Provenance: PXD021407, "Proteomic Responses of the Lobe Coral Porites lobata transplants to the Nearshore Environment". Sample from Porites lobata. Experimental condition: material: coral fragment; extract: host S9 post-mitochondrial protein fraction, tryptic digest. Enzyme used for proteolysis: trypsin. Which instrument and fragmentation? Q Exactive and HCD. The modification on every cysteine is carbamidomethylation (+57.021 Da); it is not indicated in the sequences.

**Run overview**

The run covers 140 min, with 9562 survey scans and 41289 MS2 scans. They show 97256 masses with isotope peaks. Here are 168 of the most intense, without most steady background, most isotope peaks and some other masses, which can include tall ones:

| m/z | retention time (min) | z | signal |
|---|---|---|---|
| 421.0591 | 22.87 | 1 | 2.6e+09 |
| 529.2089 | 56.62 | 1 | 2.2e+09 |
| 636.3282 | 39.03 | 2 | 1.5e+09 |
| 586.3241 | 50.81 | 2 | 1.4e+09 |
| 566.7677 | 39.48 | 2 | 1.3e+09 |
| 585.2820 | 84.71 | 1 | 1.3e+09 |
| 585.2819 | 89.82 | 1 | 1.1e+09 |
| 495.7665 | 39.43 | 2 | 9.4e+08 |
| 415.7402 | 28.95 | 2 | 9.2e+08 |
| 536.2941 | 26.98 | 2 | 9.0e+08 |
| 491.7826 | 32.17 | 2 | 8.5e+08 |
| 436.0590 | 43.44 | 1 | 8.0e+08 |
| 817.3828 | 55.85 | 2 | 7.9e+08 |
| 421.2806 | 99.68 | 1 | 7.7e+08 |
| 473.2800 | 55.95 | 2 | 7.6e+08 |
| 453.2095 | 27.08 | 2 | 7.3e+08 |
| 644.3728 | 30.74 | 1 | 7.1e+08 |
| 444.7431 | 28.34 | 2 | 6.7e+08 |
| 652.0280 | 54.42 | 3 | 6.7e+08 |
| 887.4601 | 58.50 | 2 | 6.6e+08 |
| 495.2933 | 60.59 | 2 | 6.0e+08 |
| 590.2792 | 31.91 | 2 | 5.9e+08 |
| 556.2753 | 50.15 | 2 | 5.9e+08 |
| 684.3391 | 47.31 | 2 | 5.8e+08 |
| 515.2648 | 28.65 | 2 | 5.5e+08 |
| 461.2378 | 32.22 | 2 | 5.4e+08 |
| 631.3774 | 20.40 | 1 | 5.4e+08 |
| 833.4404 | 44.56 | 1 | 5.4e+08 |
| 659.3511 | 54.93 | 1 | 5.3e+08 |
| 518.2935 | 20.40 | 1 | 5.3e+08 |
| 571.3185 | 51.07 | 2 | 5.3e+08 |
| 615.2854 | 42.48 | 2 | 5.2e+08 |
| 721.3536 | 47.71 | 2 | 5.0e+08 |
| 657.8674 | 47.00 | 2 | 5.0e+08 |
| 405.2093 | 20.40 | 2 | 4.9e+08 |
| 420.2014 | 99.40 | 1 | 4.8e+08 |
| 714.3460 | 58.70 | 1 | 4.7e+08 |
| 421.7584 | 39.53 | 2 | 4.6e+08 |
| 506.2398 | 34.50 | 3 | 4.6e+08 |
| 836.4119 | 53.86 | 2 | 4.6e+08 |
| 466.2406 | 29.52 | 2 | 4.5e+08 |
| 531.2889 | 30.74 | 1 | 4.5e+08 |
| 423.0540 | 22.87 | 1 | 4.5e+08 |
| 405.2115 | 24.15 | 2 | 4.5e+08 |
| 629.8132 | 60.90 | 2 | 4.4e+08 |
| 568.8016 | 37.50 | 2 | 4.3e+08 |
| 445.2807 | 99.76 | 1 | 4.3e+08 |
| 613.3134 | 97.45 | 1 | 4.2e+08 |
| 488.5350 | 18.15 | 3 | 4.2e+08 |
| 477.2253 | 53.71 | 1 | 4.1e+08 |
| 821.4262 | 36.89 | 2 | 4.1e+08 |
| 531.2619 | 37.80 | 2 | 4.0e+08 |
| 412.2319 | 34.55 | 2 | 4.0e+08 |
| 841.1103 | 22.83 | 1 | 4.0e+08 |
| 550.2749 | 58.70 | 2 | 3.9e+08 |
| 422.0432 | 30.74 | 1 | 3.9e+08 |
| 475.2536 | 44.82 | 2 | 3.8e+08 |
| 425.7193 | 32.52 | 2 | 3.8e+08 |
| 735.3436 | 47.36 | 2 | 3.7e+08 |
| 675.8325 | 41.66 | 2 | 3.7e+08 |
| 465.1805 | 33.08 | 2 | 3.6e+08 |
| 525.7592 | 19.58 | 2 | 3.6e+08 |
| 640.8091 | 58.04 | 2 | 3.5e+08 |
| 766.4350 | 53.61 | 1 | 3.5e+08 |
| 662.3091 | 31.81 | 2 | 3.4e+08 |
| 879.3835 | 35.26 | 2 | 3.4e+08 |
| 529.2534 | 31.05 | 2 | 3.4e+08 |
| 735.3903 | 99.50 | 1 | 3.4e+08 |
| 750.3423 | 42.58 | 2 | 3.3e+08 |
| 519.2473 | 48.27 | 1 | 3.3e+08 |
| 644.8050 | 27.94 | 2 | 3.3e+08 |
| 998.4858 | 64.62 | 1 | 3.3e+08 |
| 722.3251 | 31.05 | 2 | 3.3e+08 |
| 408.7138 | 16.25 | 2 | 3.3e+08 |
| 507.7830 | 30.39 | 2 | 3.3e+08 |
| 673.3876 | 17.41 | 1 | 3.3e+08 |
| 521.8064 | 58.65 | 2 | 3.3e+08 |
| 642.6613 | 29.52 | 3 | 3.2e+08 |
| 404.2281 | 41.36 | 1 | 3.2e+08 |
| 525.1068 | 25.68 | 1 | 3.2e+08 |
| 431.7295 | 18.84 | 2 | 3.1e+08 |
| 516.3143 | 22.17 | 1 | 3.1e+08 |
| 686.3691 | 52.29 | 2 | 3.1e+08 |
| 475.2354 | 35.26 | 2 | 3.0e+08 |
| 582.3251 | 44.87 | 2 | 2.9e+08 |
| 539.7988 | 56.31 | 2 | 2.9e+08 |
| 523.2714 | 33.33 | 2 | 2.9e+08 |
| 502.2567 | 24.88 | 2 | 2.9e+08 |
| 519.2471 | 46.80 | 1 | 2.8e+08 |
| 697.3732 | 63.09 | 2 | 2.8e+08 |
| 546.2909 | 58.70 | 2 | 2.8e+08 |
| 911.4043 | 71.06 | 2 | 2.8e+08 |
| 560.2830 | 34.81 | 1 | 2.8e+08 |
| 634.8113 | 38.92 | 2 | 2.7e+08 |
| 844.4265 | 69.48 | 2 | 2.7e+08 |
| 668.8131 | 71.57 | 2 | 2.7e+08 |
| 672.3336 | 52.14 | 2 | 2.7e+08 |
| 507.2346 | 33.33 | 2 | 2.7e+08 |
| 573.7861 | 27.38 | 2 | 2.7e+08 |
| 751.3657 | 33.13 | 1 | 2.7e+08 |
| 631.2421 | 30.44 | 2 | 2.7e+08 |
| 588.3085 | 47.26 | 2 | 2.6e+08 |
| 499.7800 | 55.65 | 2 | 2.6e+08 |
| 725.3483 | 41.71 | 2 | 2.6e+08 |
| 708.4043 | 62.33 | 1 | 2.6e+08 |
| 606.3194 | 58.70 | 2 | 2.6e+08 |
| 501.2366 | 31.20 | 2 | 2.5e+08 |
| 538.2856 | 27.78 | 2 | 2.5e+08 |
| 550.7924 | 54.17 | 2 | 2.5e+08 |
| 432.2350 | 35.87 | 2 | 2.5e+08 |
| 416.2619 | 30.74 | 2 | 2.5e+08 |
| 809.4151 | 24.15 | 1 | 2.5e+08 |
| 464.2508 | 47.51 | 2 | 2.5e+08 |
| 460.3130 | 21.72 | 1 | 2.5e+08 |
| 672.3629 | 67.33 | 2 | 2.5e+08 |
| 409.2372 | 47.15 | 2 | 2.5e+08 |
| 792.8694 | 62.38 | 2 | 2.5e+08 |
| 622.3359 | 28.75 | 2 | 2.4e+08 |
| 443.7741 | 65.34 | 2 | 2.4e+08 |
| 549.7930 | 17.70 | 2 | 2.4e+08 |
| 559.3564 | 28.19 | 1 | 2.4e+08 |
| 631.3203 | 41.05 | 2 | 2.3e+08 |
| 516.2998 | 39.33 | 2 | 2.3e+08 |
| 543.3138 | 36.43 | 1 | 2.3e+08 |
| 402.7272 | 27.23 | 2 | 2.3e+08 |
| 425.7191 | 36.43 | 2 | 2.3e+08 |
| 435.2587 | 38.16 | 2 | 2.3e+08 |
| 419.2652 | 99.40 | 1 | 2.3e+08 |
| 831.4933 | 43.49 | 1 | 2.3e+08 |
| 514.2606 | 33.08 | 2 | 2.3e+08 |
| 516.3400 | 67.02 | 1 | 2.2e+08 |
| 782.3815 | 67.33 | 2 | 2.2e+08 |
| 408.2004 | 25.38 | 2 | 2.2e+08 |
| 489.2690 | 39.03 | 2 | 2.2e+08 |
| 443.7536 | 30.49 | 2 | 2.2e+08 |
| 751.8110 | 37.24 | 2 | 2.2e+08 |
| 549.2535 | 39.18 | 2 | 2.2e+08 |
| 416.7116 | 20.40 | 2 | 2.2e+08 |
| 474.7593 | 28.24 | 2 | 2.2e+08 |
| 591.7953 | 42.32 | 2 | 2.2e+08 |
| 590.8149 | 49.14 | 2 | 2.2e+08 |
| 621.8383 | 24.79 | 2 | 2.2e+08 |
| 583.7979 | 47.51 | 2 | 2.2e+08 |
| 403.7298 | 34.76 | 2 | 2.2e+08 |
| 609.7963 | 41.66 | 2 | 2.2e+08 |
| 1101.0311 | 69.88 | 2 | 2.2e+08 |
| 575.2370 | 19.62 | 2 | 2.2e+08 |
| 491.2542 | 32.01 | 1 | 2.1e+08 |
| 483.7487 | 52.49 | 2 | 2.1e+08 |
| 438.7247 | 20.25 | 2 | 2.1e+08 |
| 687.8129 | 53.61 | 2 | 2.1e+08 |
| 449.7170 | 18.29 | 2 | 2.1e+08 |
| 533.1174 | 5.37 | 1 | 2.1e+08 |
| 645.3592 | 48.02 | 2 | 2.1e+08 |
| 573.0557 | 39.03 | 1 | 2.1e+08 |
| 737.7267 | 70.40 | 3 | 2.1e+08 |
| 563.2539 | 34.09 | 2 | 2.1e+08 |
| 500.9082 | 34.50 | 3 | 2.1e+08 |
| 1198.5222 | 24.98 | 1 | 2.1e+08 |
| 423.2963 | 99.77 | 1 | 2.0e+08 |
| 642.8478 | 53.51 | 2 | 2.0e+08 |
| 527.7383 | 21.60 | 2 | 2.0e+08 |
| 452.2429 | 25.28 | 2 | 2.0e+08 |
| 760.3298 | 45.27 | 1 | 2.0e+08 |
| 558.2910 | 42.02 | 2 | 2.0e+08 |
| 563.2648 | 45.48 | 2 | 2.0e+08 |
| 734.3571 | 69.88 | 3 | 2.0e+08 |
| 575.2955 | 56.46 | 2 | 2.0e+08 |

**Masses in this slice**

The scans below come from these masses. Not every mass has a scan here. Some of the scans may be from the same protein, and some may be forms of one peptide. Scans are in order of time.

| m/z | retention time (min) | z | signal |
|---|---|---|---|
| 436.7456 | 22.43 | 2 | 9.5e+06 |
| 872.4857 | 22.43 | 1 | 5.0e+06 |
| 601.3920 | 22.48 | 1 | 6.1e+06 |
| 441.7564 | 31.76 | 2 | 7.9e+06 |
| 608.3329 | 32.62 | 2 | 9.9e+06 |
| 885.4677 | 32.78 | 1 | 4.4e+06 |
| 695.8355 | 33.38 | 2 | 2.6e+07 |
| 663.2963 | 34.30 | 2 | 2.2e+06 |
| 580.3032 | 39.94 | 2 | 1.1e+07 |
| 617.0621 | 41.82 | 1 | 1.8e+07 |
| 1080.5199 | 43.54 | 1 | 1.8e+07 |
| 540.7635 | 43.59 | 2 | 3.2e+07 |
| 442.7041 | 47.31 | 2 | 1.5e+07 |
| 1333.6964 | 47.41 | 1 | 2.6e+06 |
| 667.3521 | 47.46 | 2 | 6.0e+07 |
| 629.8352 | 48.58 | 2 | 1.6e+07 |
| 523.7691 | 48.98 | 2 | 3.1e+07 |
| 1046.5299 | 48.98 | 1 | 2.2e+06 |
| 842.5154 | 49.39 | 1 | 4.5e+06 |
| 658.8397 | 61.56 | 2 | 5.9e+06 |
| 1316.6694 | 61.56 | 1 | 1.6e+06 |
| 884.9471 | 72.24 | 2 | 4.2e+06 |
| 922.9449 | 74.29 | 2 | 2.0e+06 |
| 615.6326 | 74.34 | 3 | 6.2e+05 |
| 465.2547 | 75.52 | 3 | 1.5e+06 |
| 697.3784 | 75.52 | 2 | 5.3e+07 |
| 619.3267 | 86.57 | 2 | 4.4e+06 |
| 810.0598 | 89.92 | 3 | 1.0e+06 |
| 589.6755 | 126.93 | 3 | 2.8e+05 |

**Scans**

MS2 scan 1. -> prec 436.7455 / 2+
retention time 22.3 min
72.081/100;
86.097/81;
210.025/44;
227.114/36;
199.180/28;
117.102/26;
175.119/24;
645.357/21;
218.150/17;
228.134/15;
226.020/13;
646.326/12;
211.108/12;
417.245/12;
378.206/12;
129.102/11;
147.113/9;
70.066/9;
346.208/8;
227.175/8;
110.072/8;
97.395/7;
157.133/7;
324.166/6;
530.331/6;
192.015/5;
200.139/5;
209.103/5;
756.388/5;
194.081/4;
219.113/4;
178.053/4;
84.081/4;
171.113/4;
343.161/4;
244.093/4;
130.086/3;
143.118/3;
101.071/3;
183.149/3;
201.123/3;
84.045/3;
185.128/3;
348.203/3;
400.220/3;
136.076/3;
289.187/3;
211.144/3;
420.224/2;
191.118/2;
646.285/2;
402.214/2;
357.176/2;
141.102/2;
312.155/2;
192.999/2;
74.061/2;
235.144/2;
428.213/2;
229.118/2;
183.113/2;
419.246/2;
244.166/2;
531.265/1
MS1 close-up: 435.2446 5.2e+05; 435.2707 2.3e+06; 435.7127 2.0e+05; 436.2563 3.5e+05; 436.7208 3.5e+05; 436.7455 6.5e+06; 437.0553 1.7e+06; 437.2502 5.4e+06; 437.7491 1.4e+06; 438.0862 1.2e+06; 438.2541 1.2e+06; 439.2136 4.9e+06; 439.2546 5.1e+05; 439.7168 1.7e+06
Best candidate: VQDIAGAAK - 99%
Marked peaks:
72.08 imm(V)
84.05 imm(Q-17)
84.08 imm(K-17)
86.10 imm(L/I)
101.07 imm(Q)
129.10 y1-18
130.09 y1-17
147.11 y1
157.13 internal-IA-28
185.13 internal-IA
200.14 a2
201.12 y2-17
211.11 b2-17
218.15 y2
228.13 b2
229.12 internal-DI
244.09 internal-QD
289.19 y3
343.16 b3
346.21 y4
357.18 internal-QDI
378.21 y8-18(2+)
400.22 y5-17
417.25 y5
428.21 internal-QDIA
530.33 y6
645.36 y7
756.39 y8-17

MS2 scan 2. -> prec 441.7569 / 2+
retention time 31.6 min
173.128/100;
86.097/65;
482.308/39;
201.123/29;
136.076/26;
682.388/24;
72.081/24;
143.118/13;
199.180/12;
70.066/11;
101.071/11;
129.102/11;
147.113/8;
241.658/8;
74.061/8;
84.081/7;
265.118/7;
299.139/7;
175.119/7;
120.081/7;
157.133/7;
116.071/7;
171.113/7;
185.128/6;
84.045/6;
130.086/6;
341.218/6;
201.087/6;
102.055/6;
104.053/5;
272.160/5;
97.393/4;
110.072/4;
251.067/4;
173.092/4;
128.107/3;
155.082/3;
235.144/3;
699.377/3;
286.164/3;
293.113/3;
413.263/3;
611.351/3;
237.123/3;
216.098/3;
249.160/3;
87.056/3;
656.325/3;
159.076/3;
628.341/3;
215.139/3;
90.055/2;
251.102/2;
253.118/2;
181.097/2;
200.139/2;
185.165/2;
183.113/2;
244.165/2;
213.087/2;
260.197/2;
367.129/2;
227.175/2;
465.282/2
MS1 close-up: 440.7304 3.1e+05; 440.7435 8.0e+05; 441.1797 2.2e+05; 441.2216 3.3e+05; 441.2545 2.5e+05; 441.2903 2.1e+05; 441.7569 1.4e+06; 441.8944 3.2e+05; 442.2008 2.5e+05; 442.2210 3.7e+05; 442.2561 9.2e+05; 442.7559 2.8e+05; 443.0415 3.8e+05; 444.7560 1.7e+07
Best candidate: TVAEPPIR - 45%; or other - 55%
Marked peaks:
70.07 imm(P)
72.08 imm(V)
74.06 a1
84.05 imm(E-18)
86.10 imm(L/I)
102.06 imm(E)
143.12 internal-VA-28
171.11 internal-VA
173.09 internal-AE-28
173.13 a2
175.12 y1
183.11 b2-18
201.09 internal-AE
201.12 b2
241.66 y4(2+)
244.17 a3
272.16 b3
465.28 y4-17
482.31 y4
611.35 y5
682.39 y6

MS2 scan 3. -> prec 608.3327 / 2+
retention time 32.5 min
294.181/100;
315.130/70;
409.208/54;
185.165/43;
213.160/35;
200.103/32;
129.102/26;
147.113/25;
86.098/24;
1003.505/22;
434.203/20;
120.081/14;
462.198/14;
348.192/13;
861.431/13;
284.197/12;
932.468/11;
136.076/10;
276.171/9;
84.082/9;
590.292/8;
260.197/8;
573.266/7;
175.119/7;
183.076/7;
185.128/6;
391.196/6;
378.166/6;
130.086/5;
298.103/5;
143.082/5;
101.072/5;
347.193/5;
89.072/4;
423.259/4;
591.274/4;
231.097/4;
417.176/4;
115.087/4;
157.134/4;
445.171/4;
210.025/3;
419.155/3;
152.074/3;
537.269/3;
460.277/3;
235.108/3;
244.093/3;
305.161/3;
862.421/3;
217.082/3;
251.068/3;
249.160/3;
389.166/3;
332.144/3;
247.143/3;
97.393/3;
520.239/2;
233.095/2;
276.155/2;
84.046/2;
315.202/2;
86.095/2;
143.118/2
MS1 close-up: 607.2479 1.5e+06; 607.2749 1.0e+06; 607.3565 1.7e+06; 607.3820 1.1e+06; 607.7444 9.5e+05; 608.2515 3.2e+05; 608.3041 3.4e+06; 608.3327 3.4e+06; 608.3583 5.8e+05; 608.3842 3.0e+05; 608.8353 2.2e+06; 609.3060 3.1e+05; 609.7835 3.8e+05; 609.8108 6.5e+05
Best candidate: VLAAGSQEIAEK - 99%
Marked peaks:
84.05 imm(E-18)
84.08 imm(K-17)
86.10 imm(L/I)
101.07 imm(Q)
129.10 y1-18
130.09 y1-17
147.11 y1
185.17 a2
200.10 internal-AAG
213.16 b2
276.16 y2
284.20 b3
347.19 y3
460.28 y4
861.43 y8
932.47 y9
1003.51 y10

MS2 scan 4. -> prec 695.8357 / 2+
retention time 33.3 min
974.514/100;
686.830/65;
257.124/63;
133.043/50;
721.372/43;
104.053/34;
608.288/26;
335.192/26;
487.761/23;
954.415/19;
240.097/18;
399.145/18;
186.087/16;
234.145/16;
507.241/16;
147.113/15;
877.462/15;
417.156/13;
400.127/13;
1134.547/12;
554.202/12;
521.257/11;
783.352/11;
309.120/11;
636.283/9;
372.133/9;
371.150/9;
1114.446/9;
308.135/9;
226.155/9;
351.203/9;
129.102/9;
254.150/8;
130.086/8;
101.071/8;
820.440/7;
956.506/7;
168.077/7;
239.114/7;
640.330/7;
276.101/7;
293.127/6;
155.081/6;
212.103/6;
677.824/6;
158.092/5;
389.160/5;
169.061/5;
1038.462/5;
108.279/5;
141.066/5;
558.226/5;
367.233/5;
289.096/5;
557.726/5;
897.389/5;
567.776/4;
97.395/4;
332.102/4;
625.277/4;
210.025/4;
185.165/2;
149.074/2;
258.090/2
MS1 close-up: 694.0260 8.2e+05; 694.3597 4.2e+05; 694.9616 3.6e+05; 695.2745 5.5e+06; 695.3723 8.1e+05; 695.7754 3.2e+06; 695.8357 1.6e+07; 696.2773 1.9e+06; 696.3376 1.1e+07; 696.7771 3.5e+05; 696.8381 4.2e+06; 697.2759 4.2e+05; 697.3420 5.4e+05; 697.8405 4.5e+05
Best candidate: QGACPGVLTGDTSK - 99%
Marked peaks:
101.07 a1
129.10 y1-18
130.09 y1-17
133.04 imm(C(cam))
147.11 y1
155.08 internal-PG
158.09 a2
168.08 b2-18
169.06 b2-17
186.09 b2
234.15 y2
239.11 b3-18
240.10 b3-17
254.15 internal-PGV
257.12 b3
258.09 internal-CP
289.10 internal-GAC
335.19 y3
367.23 internal-PGVL
389.16 a4
399.15 b4-18
400.13 b4-17
417.16 b4
487.76 y10(2+)
507.24 y5
554.20 b6-17
567.78 y11(2+)
608.29 y6
686.83 parent-18(2+)
721.37 y7
820.44 y8
877.46 y9
956.51 y10-18
974.51 y10
1038.46 b11-18
1134.55 y11

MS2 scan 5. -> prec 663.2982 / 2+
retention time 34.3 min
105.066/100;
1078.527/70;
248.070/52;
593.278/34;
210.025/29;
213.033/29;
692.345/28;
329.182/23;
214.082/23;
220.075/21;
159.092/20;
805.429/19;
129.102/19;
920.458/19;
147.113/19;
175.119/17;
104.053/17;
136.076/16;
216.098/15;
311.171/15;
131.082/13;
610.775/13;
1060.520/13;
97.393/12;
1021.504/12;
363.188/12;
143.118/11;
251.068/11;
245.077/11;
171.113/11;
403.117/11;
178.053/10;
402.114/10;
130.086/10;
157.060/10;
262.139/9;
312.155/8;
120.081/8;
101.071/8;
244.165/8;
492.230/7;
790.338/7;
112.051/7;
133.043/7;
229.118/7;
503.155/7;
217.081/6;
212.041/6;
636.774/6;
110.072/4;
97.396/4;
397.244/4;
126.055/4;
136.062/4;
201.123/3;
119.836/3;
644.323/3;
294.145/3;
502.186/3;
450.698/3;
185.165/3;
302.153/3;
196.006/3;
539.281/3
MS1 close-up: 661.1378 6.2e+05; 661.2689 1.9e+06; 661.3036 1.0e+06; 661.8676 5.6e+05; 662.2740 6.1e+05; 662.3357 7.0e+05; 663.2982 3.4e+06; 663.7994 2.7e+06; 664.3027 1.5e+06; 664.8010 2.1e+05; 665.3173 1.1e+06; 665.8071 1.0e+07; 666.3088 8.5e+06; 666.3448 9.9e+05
Best candidate: SCGTDLVTETDK - 99%
Marked peaks:
129.10 y1-18
130.09 y1-17
133.04 imm(C(cam))
147.11 y1
220.08 a2
248.07 b2
262.14 y2
363.19 y3
492.23 y4
503.16 b5-18
593.28 y5
610.78 y11-18(2+)
692.35 y6
805.43 y7
920.46 y8
1021.50 y9
1060.52 y10-18
1078.53 y10

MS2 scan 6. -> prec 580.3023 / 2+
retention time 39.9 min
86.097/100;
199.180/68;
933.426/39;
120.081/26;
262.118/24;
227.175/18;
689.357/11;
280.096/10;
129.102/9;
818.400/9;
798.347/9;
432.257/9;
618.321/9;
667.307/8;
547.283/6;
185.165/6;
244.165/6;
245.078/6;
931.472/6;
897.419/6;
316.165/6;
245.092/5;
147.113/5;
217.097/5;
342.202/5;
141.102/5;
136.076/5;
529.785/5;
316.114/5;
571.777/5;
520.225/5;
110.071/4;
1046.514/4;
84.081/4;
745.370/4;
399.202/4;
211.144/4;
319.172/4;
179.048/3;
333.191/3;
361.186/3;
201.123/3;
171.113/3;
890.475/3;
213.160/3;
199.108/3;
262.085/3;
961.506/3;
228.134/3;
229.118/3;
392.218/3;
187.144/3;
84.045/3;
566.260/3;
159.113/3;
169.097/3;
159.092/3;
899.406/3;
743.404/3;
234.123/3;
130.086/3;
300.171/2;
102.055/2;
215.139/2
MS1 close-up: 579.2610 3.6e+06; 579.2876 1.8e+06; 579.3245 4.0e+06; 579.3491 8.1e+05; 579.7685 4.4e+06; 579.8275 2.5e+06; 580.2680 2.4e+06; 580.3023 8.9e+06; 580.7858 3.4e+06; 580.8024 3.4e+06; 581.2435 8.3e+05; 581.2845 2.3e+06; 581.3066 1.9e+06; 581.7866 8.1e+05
Best candidate: IIDEAADISGR - 99%
Marked peaks:
84.05 imm(E-18)
86.10 imm(L/I)
102.06 imm(E)
199.18 a2
201.12 internal-IS
227.18 b2
229.12 internal-ID
245.08 internal-DE
316.11 internal-DEA
319.17 y3
342.20 b3
432.26 y4
547.28 y5
618.32 y6
689.36 y7
818.40 y8
933.43 y9
1046.51 y10

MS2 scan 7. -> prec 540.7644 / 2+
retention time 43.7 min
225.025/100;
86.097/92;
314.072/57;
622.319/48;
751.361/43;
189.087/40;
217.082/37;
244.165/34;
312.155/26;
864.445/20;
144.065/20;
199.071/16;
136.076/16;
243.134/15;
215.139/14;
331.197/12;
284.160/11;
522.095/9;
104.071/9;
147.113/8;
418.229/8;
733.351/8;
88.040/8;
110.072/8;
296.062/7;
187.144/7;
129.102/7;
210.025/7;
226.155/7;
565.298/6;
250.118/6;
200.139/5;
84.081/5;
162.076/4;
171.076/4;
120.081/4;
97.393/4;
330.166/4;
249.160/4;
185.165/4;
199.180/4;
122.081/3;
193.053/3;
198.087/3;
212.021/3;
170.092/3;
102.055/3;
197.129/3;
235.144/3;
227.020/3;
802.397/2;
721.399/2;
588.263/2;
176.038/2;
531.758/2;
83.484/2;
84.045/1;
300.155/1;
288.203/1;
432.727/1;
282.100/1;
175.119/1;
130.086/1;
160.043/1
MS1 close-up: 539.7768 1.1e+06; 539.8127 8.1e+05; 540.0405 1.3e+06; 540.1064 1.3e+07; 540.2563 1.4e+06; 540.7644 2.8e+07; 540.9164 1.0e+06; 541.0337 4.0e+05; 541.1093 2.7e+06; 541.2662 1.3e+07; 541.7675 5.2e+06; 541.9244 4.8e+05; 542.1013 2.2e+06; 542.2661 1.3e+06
Best candidate: DTLEGFSSPK - 99%
Marked peaks:
84.05 imm(E-18)
84.08 imm(K-17)
86.10 imm(L/I)
88.04 a1
102.06 imm(E)
120.08 imm(F)
129.10 y1-18
130.09 y1-17
147.11 y1
187.14 internal-TL-28
189.09 a2
197.13 internal-TL-18
199.07 b2-18
215.14 internal-TL
217.08 b2
226.16 y2-18
243.13 internal-LE
244.17 y2
300.16 internal-LEG
312.16 b3-18
330.17 b3
331.20 y3
418.23 y4
432.73 y8(2+)
531.76 parent-18(2+)
565.30 y5
622.32 y6
733.35 y7-18
751.36 y7
864.45 y8

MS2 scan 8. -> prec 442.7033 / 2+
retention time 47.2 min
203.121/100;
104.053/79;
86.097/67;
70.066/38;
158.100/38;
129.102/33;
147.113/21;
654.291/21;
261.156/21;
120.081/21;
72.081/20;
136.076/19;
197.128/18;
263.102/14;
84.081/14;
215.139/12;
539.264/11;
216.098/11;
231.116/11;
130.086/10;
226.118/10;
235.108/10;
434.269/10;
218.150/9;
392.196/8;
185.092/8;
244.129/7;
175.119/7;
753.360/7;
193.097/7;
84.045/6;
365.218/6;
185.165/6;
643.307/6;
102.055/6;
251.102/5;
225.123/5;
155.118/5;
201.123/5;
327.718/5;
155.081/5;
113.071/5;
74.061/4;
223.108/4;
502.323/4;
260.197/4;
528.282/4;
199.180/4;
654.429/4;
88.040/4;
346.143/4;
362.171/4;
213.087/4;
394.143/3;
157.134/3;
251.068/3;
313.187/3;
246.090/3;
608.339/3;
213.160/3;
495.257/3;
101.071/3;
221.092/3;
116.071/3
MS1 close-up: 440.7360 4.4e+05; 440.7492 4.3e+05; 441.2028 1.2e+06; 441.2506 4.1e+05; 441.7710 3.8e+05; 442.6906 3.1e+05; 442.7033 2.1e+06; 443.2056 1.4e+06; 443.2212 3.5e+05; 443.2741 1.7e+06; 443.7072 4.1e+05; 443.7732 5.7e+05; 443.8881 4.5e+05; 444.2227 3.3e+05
Best candidate: MVDFMNK - 99%
Marked peaks:
72.08 imm(V)
84.08 imm(K-17)
88.04 imm(D)
104.05 imm(M)
120.08 imm(F)
129.10 y1-18
130.09 y1-17
147.11 y1
203.12 a2
231.12 b2
235.11 internal-DF-28
244.13 y2-17
246.09 internal-MN
261.16 y2
263.10 internal-DF
346.14 b3
362.17 internal-VDF
392.20 y3
394.14 internal-DFM
539.26 y4
654.29 y5
753.36 y6

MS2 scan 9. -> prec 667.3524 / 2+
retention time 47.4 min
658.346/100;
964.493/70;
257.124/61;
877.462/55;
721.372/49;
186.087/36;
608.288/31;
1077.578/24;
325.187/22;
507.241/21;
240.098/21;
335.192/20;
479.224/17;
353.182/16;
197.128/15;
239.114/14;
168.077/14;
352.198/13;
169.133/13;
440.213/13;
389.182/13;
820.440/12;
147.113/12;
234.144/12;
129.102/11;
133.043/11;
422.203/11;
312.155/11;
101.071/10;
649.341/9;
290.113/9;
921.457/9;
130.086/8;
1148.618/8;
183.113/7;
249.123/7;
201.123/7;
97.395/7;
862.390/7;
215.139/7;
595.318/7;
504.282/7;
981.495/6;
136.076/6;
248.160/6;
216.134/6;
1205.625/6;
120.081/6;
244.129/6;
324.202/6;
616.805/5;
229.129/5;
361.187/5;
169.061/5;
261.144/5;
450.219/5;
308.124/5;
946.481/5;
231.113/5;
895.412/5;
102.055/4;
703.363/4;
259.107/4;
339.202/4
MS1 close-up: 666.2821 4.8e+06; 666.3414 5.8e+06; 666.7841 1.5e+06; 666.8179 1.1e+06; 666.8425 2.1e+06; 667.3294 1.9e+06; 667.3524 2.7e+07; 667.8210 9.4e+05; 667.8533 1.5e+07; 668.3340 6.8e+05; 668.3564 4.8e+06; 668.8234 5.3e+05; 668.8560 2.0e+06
Best candidate: QGALSGVLTGDTSK - 99%
Marked peaks:
101.07 a1
129.10 y1-18
130.09 y1-17
147.11 y1
168.08 b2-18
169.06 b2-17
183.11 internal-LS-18
186.09 b2
197.13 internal-LT-18
201.12 internal-LS
215.14 internal-LT
216.13 y2-18
229.13 a3
234.14 y2
239.11 b3-18
240.10 b3-17
244.13 internal-SGV
257.12 b3
335.19 y3
352.20 b4-18
353.18 b4-17
361.19 y7(2+)
440.21 b5-17
450.22 y4
507.24 y5
595.32 b7-18
608.29 y6
658.35 parent-18(2+)
703.36 y7-18
721.37 y7
820.44 y8
877.46 y9
946.48 y10-18
964.49 y10
981.50 b11-18
1077.58 y11
1148.62 y12
1205.63 y13

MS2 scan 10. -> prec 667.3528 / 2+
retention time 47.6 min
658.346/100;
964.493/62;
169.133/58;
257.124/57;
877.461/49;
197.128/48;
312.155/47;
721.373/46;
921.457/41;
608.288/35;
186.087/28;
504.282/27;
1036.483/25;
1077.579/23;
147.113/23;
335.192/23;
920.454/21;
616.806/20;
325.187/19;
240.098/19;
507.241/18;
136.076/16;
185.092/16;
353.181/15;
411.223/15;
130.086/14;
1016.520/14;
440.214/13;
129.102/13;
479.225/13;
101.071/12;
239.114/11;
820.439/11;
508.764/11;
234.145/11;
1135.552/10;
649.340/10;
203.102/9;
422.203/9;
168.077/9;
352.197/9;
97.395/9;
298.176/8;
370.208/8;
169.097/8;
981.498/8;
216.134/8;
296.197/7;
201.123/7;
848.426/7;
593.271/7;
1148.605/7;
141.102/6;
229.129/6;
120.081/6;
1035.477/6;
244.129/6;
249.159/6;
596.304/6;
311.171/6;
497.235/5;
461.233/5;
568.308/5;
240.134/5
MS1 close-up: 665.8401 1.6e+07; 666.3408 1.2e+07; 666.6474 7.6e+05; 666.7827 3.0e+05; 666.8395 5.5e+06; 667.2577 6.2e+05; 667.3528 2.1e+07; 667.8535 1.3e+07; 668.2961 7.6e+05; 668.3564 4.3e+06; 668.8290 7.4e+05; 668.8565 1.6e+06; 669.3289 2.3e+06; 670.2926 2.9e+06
The same precursor as scan 9 and at about the same time. Shared peaks include scan 9's y5, y6, y7, y8, y9, y10, y11 and y12.
Best candidate: QGALSGVLTGDTSK - 99%
Marked peaks:
101.07 a1
129.10 y1-18
130.09 y1-17
147.11 y1
168.08 b2-18
186.09 b2
201.12 internal-LS
216.13 y2-18
229.13 a3
234.15 y2
239.11 b3-18
240.10 b3-17
244.13 internal-SGV
257.12 b3
335.19 y3
352.20 b4-18
353.18 b4-17
370.21 b4
440.21 b5-17
497.24 b6-17
507.24 y5
596.30 b7-17
608.29 y6
658.35 parent-18(2+)
721.37 y7
820.44 y8
877.46 y9
964.49 y10
981.50 b11-18
1077.58 y11
1148.61 y12
Probable second peptide in the scan: VPVDPMTSPPYK [z=2] - b2 197.13, b3 296.20, b4 411.22, y4 504.28, y8 920.45, y9 1035.48

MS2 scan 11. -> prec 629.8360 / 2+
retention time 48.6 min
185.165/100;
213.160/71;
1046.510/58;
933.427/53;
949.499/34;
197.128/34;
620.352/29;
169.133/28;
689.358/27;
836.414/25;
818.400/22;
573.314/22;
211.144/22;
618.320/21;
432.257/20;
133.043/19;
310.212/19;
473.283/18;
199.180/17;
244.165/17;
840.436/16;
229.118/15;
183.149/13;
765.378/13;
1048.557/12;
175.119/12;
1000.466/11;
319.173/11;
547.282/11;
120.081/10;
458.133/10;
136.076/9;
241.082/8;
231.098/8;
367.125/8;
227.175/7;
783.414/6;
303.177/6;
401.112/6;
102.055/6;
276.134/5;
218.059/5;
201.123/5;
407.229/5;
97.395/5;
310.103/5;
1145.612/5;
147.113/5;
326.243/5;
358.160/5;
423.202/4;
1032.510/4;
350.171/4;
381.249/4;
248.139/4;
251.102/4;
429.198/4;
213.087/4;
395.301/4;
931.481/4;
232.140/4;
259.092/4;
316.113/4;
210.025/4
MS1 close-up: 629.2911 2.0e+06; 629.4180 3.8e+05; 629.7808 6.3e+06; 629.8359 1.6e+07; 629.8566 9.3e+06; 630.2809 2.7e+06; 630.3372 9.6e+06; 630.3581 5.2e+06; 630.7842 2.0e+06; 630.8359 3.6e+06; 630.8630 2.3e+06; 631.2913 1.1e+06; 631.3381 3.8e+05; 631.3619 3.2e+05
Compared with scan 6, the neutral mass is about 99.07 Da heavier. The peaks in common include scan 6's y3, y4, y5, y6, y7, y8, y9 and y10. Shifted by that mass: that scan's b2 to 326.24 (b3 here).
Best candidate: VIIDEAADISGR - 99%
Marked peaks:
102.06 imm(E)
175.12 y1
185.17 a2
199.18 internal-II-28
201.12 internal-IS
213.16 b2
227.18 internal-II
229.12 internal-ID
232.14 y2
316.11 internal-DEA
319.17 y3
326.24 b3
358.16 internal-IDE
429.20 internal-IDEA
432.26 y4
547.28 y5
618.32 y6
689.36 y7
818.40 y8
933.43 y9
1046.51 y10

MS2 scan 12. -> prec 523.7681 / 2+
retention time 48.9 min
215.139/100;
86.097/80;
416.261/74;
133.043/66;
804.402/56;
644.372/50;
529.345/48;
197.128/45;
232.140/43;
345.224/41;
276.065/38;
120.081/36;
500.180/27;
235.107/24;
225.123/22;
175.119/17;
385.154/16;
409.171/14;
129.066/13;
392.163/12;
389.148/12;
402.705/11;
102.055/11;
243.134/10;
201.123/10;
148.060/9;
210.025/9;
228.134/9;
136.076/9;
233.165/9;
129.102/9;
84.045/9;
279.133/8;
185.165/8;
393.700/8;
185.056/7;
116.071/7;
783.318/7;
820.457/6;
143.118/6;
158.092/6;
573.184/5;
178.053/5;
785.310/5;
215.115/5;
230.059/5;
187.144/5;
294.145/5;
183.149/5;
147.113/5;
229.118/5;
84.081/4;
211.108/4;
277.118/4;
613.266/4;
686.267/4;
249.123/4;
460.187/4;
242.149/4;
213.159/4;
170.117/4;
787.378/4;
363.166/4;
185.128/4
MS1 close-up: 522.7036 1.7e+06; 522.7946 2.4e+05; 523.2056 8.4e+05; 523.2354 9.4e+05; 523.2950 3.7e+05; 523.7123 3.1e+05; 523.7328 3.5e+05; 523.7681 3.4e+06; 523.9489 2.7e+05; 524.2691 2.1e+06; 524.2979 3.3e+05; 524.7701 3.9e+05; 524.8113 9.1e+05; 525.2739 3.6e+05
Best candidate: EICDLALGR - 99%
Marked peaks:
84.05 imm(E-18)
86.10 imm(L/I)
102.06 a1
133.04 imm(C(cam))
158.09 y1-17
175.12 y1
185.13 internal-LA
201.12 internal-DL-28
215.12 y2-17
215.14 a2
225.12 b2-18
229.12 internal-DL
232.14 y2
242.15 internal-ALG
243.13 b2
276.07 internal-CD
345.22 y3
385.15 b3-18
389.15 internal-ICD
393.70 y7-18(2+)
402.71 y7(2+)
416.26 y4
460.19 internal-CDLA
500.18 b4-18
529.35 y5
613.27 b5-18
644.37 y6
787.38 y7-17
804.40 y7

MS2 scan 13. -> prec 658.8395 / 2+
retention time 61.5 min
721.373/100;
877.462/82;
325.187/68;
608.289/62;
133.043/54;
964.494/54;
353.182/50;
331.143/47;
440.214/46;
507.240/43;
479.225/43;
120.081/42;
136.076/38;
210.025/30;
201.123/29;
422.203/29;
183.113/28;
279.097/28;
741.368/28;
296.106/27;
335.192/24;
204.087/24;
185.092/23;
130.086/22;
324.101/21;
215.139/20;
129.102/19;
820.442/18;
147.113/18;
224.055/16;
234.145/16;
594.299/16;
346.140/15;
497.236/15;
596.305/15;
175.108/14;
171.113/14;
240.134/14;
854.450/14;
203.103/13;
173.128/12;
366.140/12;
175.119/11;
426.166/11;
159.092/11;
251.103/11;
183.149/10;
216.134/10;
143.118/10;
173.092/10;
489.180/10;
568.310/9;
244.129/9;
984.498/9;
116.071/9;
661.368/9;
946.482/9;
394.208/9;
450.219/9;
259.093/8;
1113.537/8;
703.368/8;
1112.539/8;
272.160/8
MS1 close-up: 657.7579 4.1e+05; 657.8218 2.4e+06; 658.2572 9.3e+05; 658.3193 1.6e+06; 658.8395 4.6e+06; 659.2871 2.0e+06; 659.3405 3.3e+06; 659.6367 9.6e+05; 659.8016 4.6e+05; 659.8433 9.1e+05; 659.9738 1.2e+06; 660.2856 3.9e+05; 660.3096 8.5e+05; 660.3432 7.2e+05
Relative to scan 9, this peptide measures about 17.03 Da lighter. Shared peaks include that scan's y3, y4, y5, y6, y7, y8, y9 and y10.
Best candidate: (pyro)-QGALSGVLTGDTSK - 99%
Marked peaks:
129.10 y1-18
130.09 y1-17
147.11 y1
173.13 internal-LS-28
183.11 internal-LS-18
201.12 internal-LS
215.14 internal-LT
216.13 y2-18
234.15 y2
244.13 internal-SGV
272.16 internal-ALS
325.19 a4
335.19 y3
353.18 b4
422.20 b5-18
440.21 b5
450.22 y4
479.23 b6-18
497.24 b6
507.24 y5
568.31 a7
596.31 b7
608.29 y6
703.37 y7-18
721.37 y7
820.44 y8
877.46 y9
946.48 y10-18
964.49 y10
Probable second peptide in the scan: TTEEIFSNFAR [z=2] - y1 175.12, b2 203.10, y5 594.30, y6 741.37, y7 854.45, y9 1112.54

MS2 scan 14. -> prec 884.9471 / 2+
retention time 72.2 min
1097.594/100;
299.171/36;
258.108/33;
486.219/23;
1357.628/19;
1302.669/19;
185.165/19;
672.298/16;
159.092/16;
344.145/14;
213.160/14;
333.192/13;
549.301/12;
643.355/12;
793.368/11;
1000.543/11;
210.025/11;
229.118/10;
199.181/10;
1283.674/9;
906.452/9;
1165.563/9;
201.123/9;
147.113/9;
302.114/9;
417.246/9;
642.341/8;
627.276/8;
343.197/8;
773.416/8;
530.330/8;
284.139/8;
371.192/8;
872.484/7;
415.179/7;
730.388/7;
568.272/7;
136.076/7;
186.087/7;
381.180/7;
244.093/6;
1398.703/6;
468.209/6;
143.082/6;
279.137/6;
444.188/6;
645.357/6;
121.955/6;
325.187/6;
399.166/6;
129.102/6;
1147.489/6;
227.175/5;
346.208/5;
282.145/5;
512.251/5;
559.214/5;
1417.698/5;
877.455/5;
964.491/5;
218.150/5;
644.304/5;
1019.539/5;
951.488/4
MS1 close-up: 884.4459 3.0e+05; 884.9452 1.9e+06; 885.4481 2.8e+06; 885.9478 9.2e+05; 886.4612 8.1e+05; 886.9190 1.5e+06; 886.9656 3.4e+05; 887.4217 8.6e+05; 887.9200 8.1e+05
Against scan 1, this peptide measures about 896.40 Da heavier. The peaks in common include that scan's y1, y2, y4, y5, y6 and y7.
Best candidate: AADLDWPGAVQDIAGAAK - 99%
Marked peaks:
129.10 y1-18
143.08 b2
147.11 y1
159.09 imm(W)
201.12 y2-17
218.15 y2
229.12 internal-DL
244.09 internal-QD
258.11 b3
284.14 internal-WP
299.17 internal-AVQ
302.11 internal-DW
325.19 internal-PGAV
343.20 a4
344.15 internal-DLD
346.21 y4
371.19 b4
399.17 internal-DWP
417.25 y5
468.21 b5-18
486.22 b5
512.25 internal-LDWP
530.33 y6
549.30 y12(2+)
568.27 internal-PGAVQD
642.34 y13(2+)
644.30 a6
645.36 y7
672.30 b6
773.42 y8
872.48 y9
1000.54 y11
1097.59 y12
1283.67 y13
1398.70 y14

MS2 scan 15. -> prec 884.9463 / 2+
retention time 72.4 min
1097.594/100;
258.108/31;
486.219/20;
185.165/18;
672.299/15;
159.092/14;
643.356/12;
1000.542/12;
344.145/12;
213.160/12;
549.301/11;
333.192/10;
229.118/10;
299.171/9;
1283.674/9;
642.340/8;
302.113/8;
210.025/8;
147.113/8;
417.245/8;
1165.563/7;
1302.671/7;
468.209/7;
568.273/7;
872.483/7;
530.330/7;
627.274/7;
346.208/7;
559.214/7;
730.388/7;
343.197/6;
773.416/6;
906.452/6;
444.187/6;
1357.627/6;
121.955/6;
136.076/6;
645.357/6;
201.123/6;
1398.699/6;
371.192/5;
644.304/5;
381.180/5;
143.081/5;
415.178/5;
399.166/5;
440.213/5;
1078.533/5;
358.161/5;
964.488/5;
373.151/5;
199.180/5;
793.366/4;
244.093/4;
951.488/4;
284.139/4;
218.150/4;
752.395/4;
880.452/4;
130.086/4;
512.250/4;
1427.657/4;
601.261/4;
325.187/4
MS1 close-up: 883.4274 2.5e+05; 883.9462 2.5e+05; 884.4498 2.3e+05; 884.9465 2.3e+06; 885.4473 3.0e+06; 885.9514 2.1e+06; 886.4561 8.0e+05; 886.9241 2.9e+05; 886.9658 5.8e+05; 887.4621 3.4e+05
Same precursor as scan 14 and at about the same time. Recurring here: scan 14's y8, y9, y11, y12, y12(2+), y13, y13(2+) and y14.
Best candidate: AADLDWPGAVQDIAGAAK - 99%
Marked peaks:
130.09 y1-17
143.08 b2
147.11 y1
159.09 imm(W)
201.12 y2-17
218.15 y2
229.12 internal-DL
244.09 internal-QD
258.11 b3
284.14 internal-WP
299.17 internal-AVQ
302.11 internal-DW
325.19 internal-PGAV
343.20 a4
344.15 internal-DLD
346.21 y4
371.19 b4
399.17 internal-DWP
417.25 y5
468.21 b5-18
486.22 b5
512.25 internal-LDWP
530.33 y6
549.30 y12(2+)
568.27 internal-PGAVQD
642.34 y13(2+)
644.30 a6
645.36 y7
672.30 b6
773.42 y8
872.48 y9
1000.54 y11
1097.59 y12
1283.67 y13
1398.70 y14

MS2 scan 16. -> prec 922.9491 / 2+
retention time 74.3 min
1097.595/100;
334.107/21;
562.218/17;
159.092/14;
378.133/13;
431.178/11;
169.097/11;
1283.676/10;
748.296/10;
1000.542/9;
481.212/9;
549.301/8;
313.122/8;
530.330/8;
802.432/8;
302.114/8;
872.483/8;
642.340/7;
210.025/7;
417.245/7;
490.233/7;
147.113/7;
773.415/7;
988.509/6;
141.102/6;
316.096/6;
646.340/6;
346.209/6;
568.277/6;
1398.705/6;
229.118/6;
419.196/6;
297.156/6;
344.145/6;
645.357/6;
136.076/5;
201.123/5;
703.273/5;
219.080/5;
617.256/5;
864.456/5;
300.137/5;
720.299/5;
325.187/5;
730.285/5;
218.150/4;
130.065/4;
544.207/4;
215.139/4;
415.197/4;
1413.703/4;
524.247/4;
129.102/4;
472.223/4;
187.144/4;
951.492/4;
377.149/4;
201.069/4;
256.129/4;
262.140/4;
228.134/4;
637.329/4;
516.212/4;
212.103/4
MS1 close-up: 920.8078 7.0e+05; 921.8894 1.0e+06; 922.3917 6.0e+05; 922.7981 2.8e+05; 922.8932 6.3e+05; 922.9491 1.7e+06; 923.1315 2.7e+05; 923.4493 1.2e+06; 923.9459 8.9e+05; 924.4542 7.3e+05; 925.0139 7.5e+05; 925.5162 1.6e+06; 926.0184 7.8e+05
Relative to scan 1, the neutral mass is about 972.41 Da heavier. Recurring here: scan 1's y1, y2, y4, y5, y6 and y7.
Best candidate: MSDLDWPGAVQDIAGAAK - 99%
Marked peaks:
129.10 y1-18
147.11 y1
159.09 imm(W)
201.07 b2-18
201.12 y2-17
218.15 y2
219.08 b2
228.13 internal-VQ
229.12 internal-DL
302.11 internal-DW
316.10 b3-18
325.19 internal-PGAV
334.11 b3
344.15 internal-DLD
346.21 y4
415.20 internal-LDW
417.25 y5
431.18 internal-SDLD
530.33 y6
544.21 b5-18
549.30 y12(2+)
562.22 b5
568.28 internal-PGAVQD
642.34 y13(2+)
645.36 y7
720.30 a6
730.29 b6-18
748.30 b6
773.42 y8
872.48 y9
1000.54 y11
1097.60 y12
1283.68 y13
1398.71 y14

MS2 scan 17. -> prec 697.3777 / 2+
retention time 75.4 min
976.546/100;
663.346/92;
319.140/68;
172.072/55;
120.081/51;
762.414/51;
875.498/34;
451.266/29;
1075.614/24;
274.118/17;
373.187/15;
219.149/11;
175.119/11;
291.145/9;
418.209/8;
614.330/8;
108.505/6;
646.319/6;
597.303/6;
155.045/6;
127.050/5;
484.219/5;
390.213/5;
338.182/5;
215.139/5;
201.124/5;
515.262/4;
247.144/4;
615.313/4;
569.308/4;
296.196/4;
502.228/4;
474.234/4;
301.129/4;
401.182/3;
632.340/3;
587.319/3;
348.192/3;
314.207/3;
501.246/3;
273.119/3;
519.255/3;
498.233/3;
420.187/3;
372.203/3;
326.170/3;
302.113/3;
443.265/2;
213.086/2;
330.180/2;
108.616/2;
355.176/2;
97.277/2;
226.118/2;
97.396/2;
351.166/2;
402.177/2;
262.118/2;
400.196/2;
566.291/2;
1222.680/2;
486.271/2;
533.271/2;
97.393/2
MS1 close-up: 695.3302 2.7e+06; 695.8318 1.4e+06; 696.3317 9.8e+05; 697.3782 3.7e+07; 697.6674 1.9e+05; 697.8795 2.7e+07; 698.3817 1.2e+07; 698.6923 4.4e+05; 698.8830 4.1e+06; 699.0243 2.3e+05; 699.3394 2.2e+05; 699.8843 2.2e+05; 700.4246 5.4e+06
Best candidate: GNFVTLVPDLYR - 99%
Marked peaks:
120.08 imm(F)
155.05 b2-17
172.07 b2
175.12 y1
201.12 internal-VT
213.09 internal-PD
215.14 internal-TL
219.15 internal-FV-28
247.14 internal-FV
262.12 internal-NF
291.15 a3
296.20 internal-VTL-18
301.13 b3-18
302.11 b3-17
314.21 internal-VTL
319.14 b3
326.17 internal-PDL
330.18 internal-FVT-18
338.18 y2
348.19 internal-FVT
390.21 a4
400.20 b4-18
401.18 b4-17
418.21 b4
451.27 y3
501.25 b5-18
502.23 b5-17
519.26 b5
566.29 y4
614.33 b6-18
615.31 b6-17
632.34 b6
646.32 y5-17
663.35 y5
762.41 y6
875.50 y7
976.55 y8
1075.61 y9
1222.68 y10

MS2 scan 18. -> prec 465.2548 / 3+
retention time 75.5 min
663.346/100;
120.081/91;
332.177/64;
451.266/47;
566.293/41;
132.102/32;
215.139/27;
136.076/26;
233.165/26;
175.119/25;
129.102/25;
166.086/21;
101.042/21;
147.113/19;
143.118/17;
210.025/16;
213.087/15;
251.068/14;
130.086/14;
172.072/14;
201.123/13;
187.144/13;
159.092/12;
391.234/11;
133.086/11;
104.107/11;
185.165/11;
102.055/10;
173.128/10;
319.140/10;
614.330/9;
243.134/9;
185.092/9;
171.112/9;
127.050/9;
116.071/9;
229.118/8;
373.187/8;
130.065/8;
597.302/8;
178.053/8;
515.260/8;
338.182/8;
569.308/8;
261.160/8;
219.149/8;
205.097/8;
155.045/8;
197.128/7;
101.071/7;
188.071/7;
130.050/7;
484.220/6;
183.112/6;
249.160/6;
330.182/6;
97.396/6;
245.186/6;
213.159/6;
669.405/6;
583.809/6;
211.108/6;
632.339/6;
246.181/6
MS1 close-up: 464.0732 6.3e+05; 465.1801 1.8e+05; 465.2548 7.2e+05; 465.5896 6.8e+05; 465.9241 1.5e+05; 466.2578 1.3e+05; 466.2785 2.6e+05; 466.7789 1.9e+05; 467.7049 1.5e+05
Same neutral mass as scan 17, at another charge and at about the same time. Recurring here: scan 17's b2, b3, b6, y1, y2, y3, y4 and y5.
Best candidate: GNFVTLVPDLYR - 99%
Marked peaks:
120.08 imm(F)
136.08 imm(Y)
155.05 b2-17
172.07 b2
173.13 internal-VT-28
175.12 y1
183.11 internal-VT-18
185.09 internal-PD-28
185.17 internal-LV-28
187.14 internal-TL-28
197.13 internal-VP
201.12 internal-VT
213.09 internal-PD
213.16 internal-LV
215.14 internal-TL
229.12 internal-DL
319.14 b3
332.18 y5(2+)
338.18 y2
451.27 y3
566.29 y4
614.33 b6-18
632.34 b6
663.35 y5

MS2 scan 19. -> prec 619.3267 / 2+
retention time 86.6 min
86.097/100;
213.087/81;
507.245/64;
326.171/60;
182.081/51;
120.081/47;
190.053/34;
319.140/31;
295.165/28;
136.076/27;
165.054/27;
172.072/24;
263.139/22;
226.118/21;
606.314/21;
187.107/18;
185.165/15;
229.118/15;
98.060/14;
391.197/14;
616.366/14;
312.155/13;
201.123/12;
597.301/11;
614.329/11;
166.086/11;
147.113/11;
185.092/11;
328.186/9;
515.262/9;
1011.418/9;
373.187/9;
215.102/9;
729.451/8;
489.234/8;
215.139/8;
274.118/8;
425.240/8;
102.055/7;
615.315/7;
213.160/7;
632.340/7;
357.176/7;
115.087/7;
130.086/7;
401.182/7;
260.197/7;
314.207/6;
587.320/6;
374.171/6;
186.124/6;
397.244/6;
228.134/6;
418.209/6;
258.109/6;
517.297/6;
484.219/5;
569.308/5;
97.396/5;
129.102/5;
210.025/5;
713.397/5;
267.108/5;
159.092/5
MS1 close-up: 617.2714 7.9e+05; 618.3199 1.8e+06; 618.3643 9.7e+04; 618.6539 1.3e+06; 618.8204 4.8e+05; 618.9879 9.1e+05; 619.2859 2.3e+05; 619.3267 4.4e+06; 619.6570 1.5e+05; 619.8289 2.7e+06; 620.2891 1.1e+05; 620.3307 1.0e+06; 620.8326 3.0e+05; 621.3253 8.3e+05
Against scan 17, the neutral mass is about 156.10 Da lighter. Recurring here: that scan's b2, b3, b4 and b6. Moved by the same mass: that scan's y2 to 182.08 (y1 here), y3 to 295.17 (y2 here), y5 to 507.25 (y4 here), y6 to 606.31 (y5 here).
Best candidate: GNFVTLVPDLY - 99%
Marked peaks:
86.10 imm(L/I)
120.08 imm(F)
136.08 imm(Y)
172.07 b2
182.08 y1
185.09 internal-PD-28
185.17 internal-LV-28
201.12 internal-VT
213.09 internal-PD
213.16 internal-LV
215.14 internal-TL
229.12 internal-DL
295.17 y2
312.16 internal-VPD
314.21 internal-VTL
319.14 b3
326.17 internal-PDL
401.18 b4-17
418.21 b4
425.24 internal-LVPD
489.23 y4-18
507.25 y4
606.31 y5
614.33 b6-18
615.32 b6-17
632.34 b6
713.40 b7-18

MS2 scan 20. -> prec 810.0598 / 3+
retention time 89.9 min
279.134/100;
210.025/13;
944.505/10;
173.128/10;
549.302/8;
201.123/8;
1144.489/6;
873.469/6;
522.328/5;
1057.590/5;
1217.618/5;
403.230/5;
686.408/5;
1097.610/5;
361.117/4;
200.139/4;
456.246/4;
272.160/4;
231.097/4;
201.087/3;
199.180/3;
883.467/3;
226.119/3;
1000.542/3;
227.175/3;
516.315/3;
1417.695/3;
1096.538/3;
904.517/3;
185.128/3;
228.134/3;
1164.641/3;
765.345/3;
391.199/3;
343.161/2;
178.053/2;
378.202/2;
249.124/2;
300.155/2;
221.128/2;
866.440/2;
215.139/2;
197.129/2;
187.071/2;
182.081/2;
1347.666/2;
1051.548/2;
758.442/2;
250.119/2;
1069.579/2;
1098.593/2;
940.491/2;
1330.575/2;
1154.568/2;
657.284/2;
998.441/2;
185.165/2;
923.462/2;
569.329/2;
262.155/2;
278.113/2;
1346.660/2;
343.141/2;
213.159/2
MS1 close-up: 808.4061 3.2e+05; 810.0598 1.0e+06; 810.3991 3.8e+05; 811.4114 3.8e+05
Best candidate: ETAGHYAADLDWPGAVQDIAGAAK isolated at M+1 - 60%; or other - 40%
Marked peaks:
200.14 y2-18
201.12 y2-17
231.10 b2
272.16 y3-17
378.20 y8-18(2+)
549.30 y12(2+)
1000.54 y11
1144.49 b11
1330.58 b12

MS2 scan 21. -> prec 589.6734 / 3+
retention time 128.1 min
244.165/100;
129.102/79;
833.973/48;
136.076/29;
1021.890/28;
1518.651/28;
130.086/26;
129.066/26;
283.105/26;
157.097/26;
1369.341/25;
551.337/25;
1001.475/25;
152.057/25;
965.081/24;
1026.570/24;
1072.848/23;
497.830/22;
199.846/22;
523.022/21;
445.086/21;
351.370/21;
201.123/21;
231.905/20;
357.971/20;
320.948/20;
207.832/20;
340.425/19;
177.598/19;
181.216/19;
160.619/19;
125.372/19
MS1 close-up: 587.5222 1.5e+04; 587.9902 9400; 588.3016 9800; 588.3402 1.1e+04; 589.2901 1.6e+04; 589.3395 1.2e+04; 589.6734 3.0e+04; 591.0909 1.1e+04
Best candidate: unassigned

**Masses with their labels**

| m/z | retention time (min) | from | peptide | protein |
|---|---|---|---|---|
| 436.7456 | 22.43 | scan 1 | VQDIAGAAK | Dienelactone hydrolase domain-containing protein (A0ABN8N3T4) |
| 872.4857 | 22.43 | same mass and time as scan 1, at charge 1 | VQDIAGAAK | Dienelactone hydrolase domain-containing protein (A0ABN8N3T4) |
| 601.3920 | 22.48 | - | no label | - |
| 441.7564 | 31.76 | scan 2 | TVAEPPIR (only a guess) | Inositol-1-monophosphatase (A0ABN8RAL6), if the peptide is right |
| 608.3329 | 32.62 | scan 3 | VLAAGSQEIAEK | Inositol-1-monophosphatase (A0ABN8RAL6) |
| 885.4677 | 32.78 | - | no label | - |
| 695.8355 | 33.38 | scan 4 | QGACPGVLTGDTSK | a variant or close relative of Dienelactone hydrolase domain-containing protein (A0ABN8N3T4) |
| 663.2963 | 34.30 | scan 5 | SCGTDLVTETDK | Inositol-1-monophosphatase (A0ABN8RAL6) |
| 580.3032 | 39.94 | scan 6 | IIDEAADISGR | Dienelactone hydrolase domain-containing protein (A0ABN8N3T4) |
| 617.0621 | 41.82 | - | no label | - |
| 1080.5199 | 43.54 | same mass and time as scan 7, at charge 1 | DTLEGFSSPK | Dienelactone hydrolase domain-containing protein (A0ABN8N3T4) |
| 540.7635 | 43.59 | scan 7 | DTLEGFSSPK | Dienelactone hydrolase domain-containing protein (A0ABN8N3T4) |
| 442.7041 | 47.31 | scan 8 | MVDFMNK | Dienelactone hydrolase domain-containing protein (A0ABN8N3T4) |
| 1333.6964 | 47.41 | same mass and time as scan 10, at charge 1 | QGALSGVLTGDTSK | Dienelactone hydrolase domain-containing protein (A0ABN8N3T4) |
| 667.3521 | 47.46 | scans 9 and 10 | QGALSGVLTGDTSK | Dienelactone hydrolase domain-containing protein (A0ABN8N3T4) |
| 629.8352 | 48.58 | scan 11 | VIIDEAADISGR | Dienelactone hydrolase domain-containing protein (A0ABN8N3T4) |
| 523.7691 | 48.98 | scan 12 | EICDLALGR | Dienelactone hydrolase domain-containing protein (A0ABN8N3T4) |
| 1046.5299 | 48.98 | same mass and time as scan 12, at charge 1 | EICDLALGR | Dienelactone hydrolase domain-containing protein (A0ABN8N3T4) |
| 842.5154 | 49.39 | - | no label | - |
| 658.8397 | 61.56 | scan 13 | (pyro)-QGALSGVLTGDTSK | Dienelactone hydrolase domain-containing protein (A0ABN8N3T4) |
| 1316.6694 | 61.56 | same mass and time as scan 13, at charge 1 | (pyro)-QGALSGVLTGDTSK | Dienelactone hydrolase domain-containing protein (A0ABN8N3T4) |
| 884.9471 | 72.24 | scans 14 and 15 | AADLDWPGAVQDIAGAAK | a variant or close relative of Dienelactone hydrolase domain-containing protein (A0ABN8N3T4) |
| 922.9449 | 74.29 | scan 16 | MSDLDWPGAVQDIAGAAK | Dienelactone hydrolase domain-containing protein (A0ABN8N3T4) |
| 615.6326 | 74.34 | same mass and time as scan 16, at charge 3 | MSDLDWPGAVQDIAGAAK | Dienelactone hydrolase domain-containing protein (A0ABN8N3T4) |
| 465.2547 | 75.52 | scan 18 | GNFVTLVPDLYR | Dienelactone hydrolase domain-containing protein (A0ABN8N3T4) |
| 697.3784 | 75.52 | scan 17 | GNFVTLVPDLYR | Dienelactone hydrolase domain-containing protein (A0ABN8N3T4) |
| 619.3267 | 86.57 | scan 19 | GNFVTLVPDLY | Dienelactone hydrolase domain-containing protein (A0ABN8N3T4) |
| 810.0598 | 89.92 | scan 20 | ETAGHYAADLDWPGAVQDIAGAAK isolated at M+1 (uncertain) | a variant or close relative of Dienelactone hydrolase domain-containing protein (A0ABN8N3T4), if the peptide is right |
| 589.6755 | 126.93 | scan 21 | no label | - |

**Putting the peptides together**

- Scans 1, 4, 6, 7, 8, 9, 10, 11, 12, 13, 14, 15, 16, 17, 18 and 19: 12 peptides of Dienelactone hydrolase domain-containing protein (PLOB_00000935, A0ABN8N3T4) or of its close relatives. Scan 20 may belong here too.
- Scans 3 and 5: 2 peptides of Inositol-1-monophosphatase (PLOB_00015216, A0ABN8RAL6). These scans cover residues 45-56 and 260-271 of its 284 residues. Scan 2 may belong here too.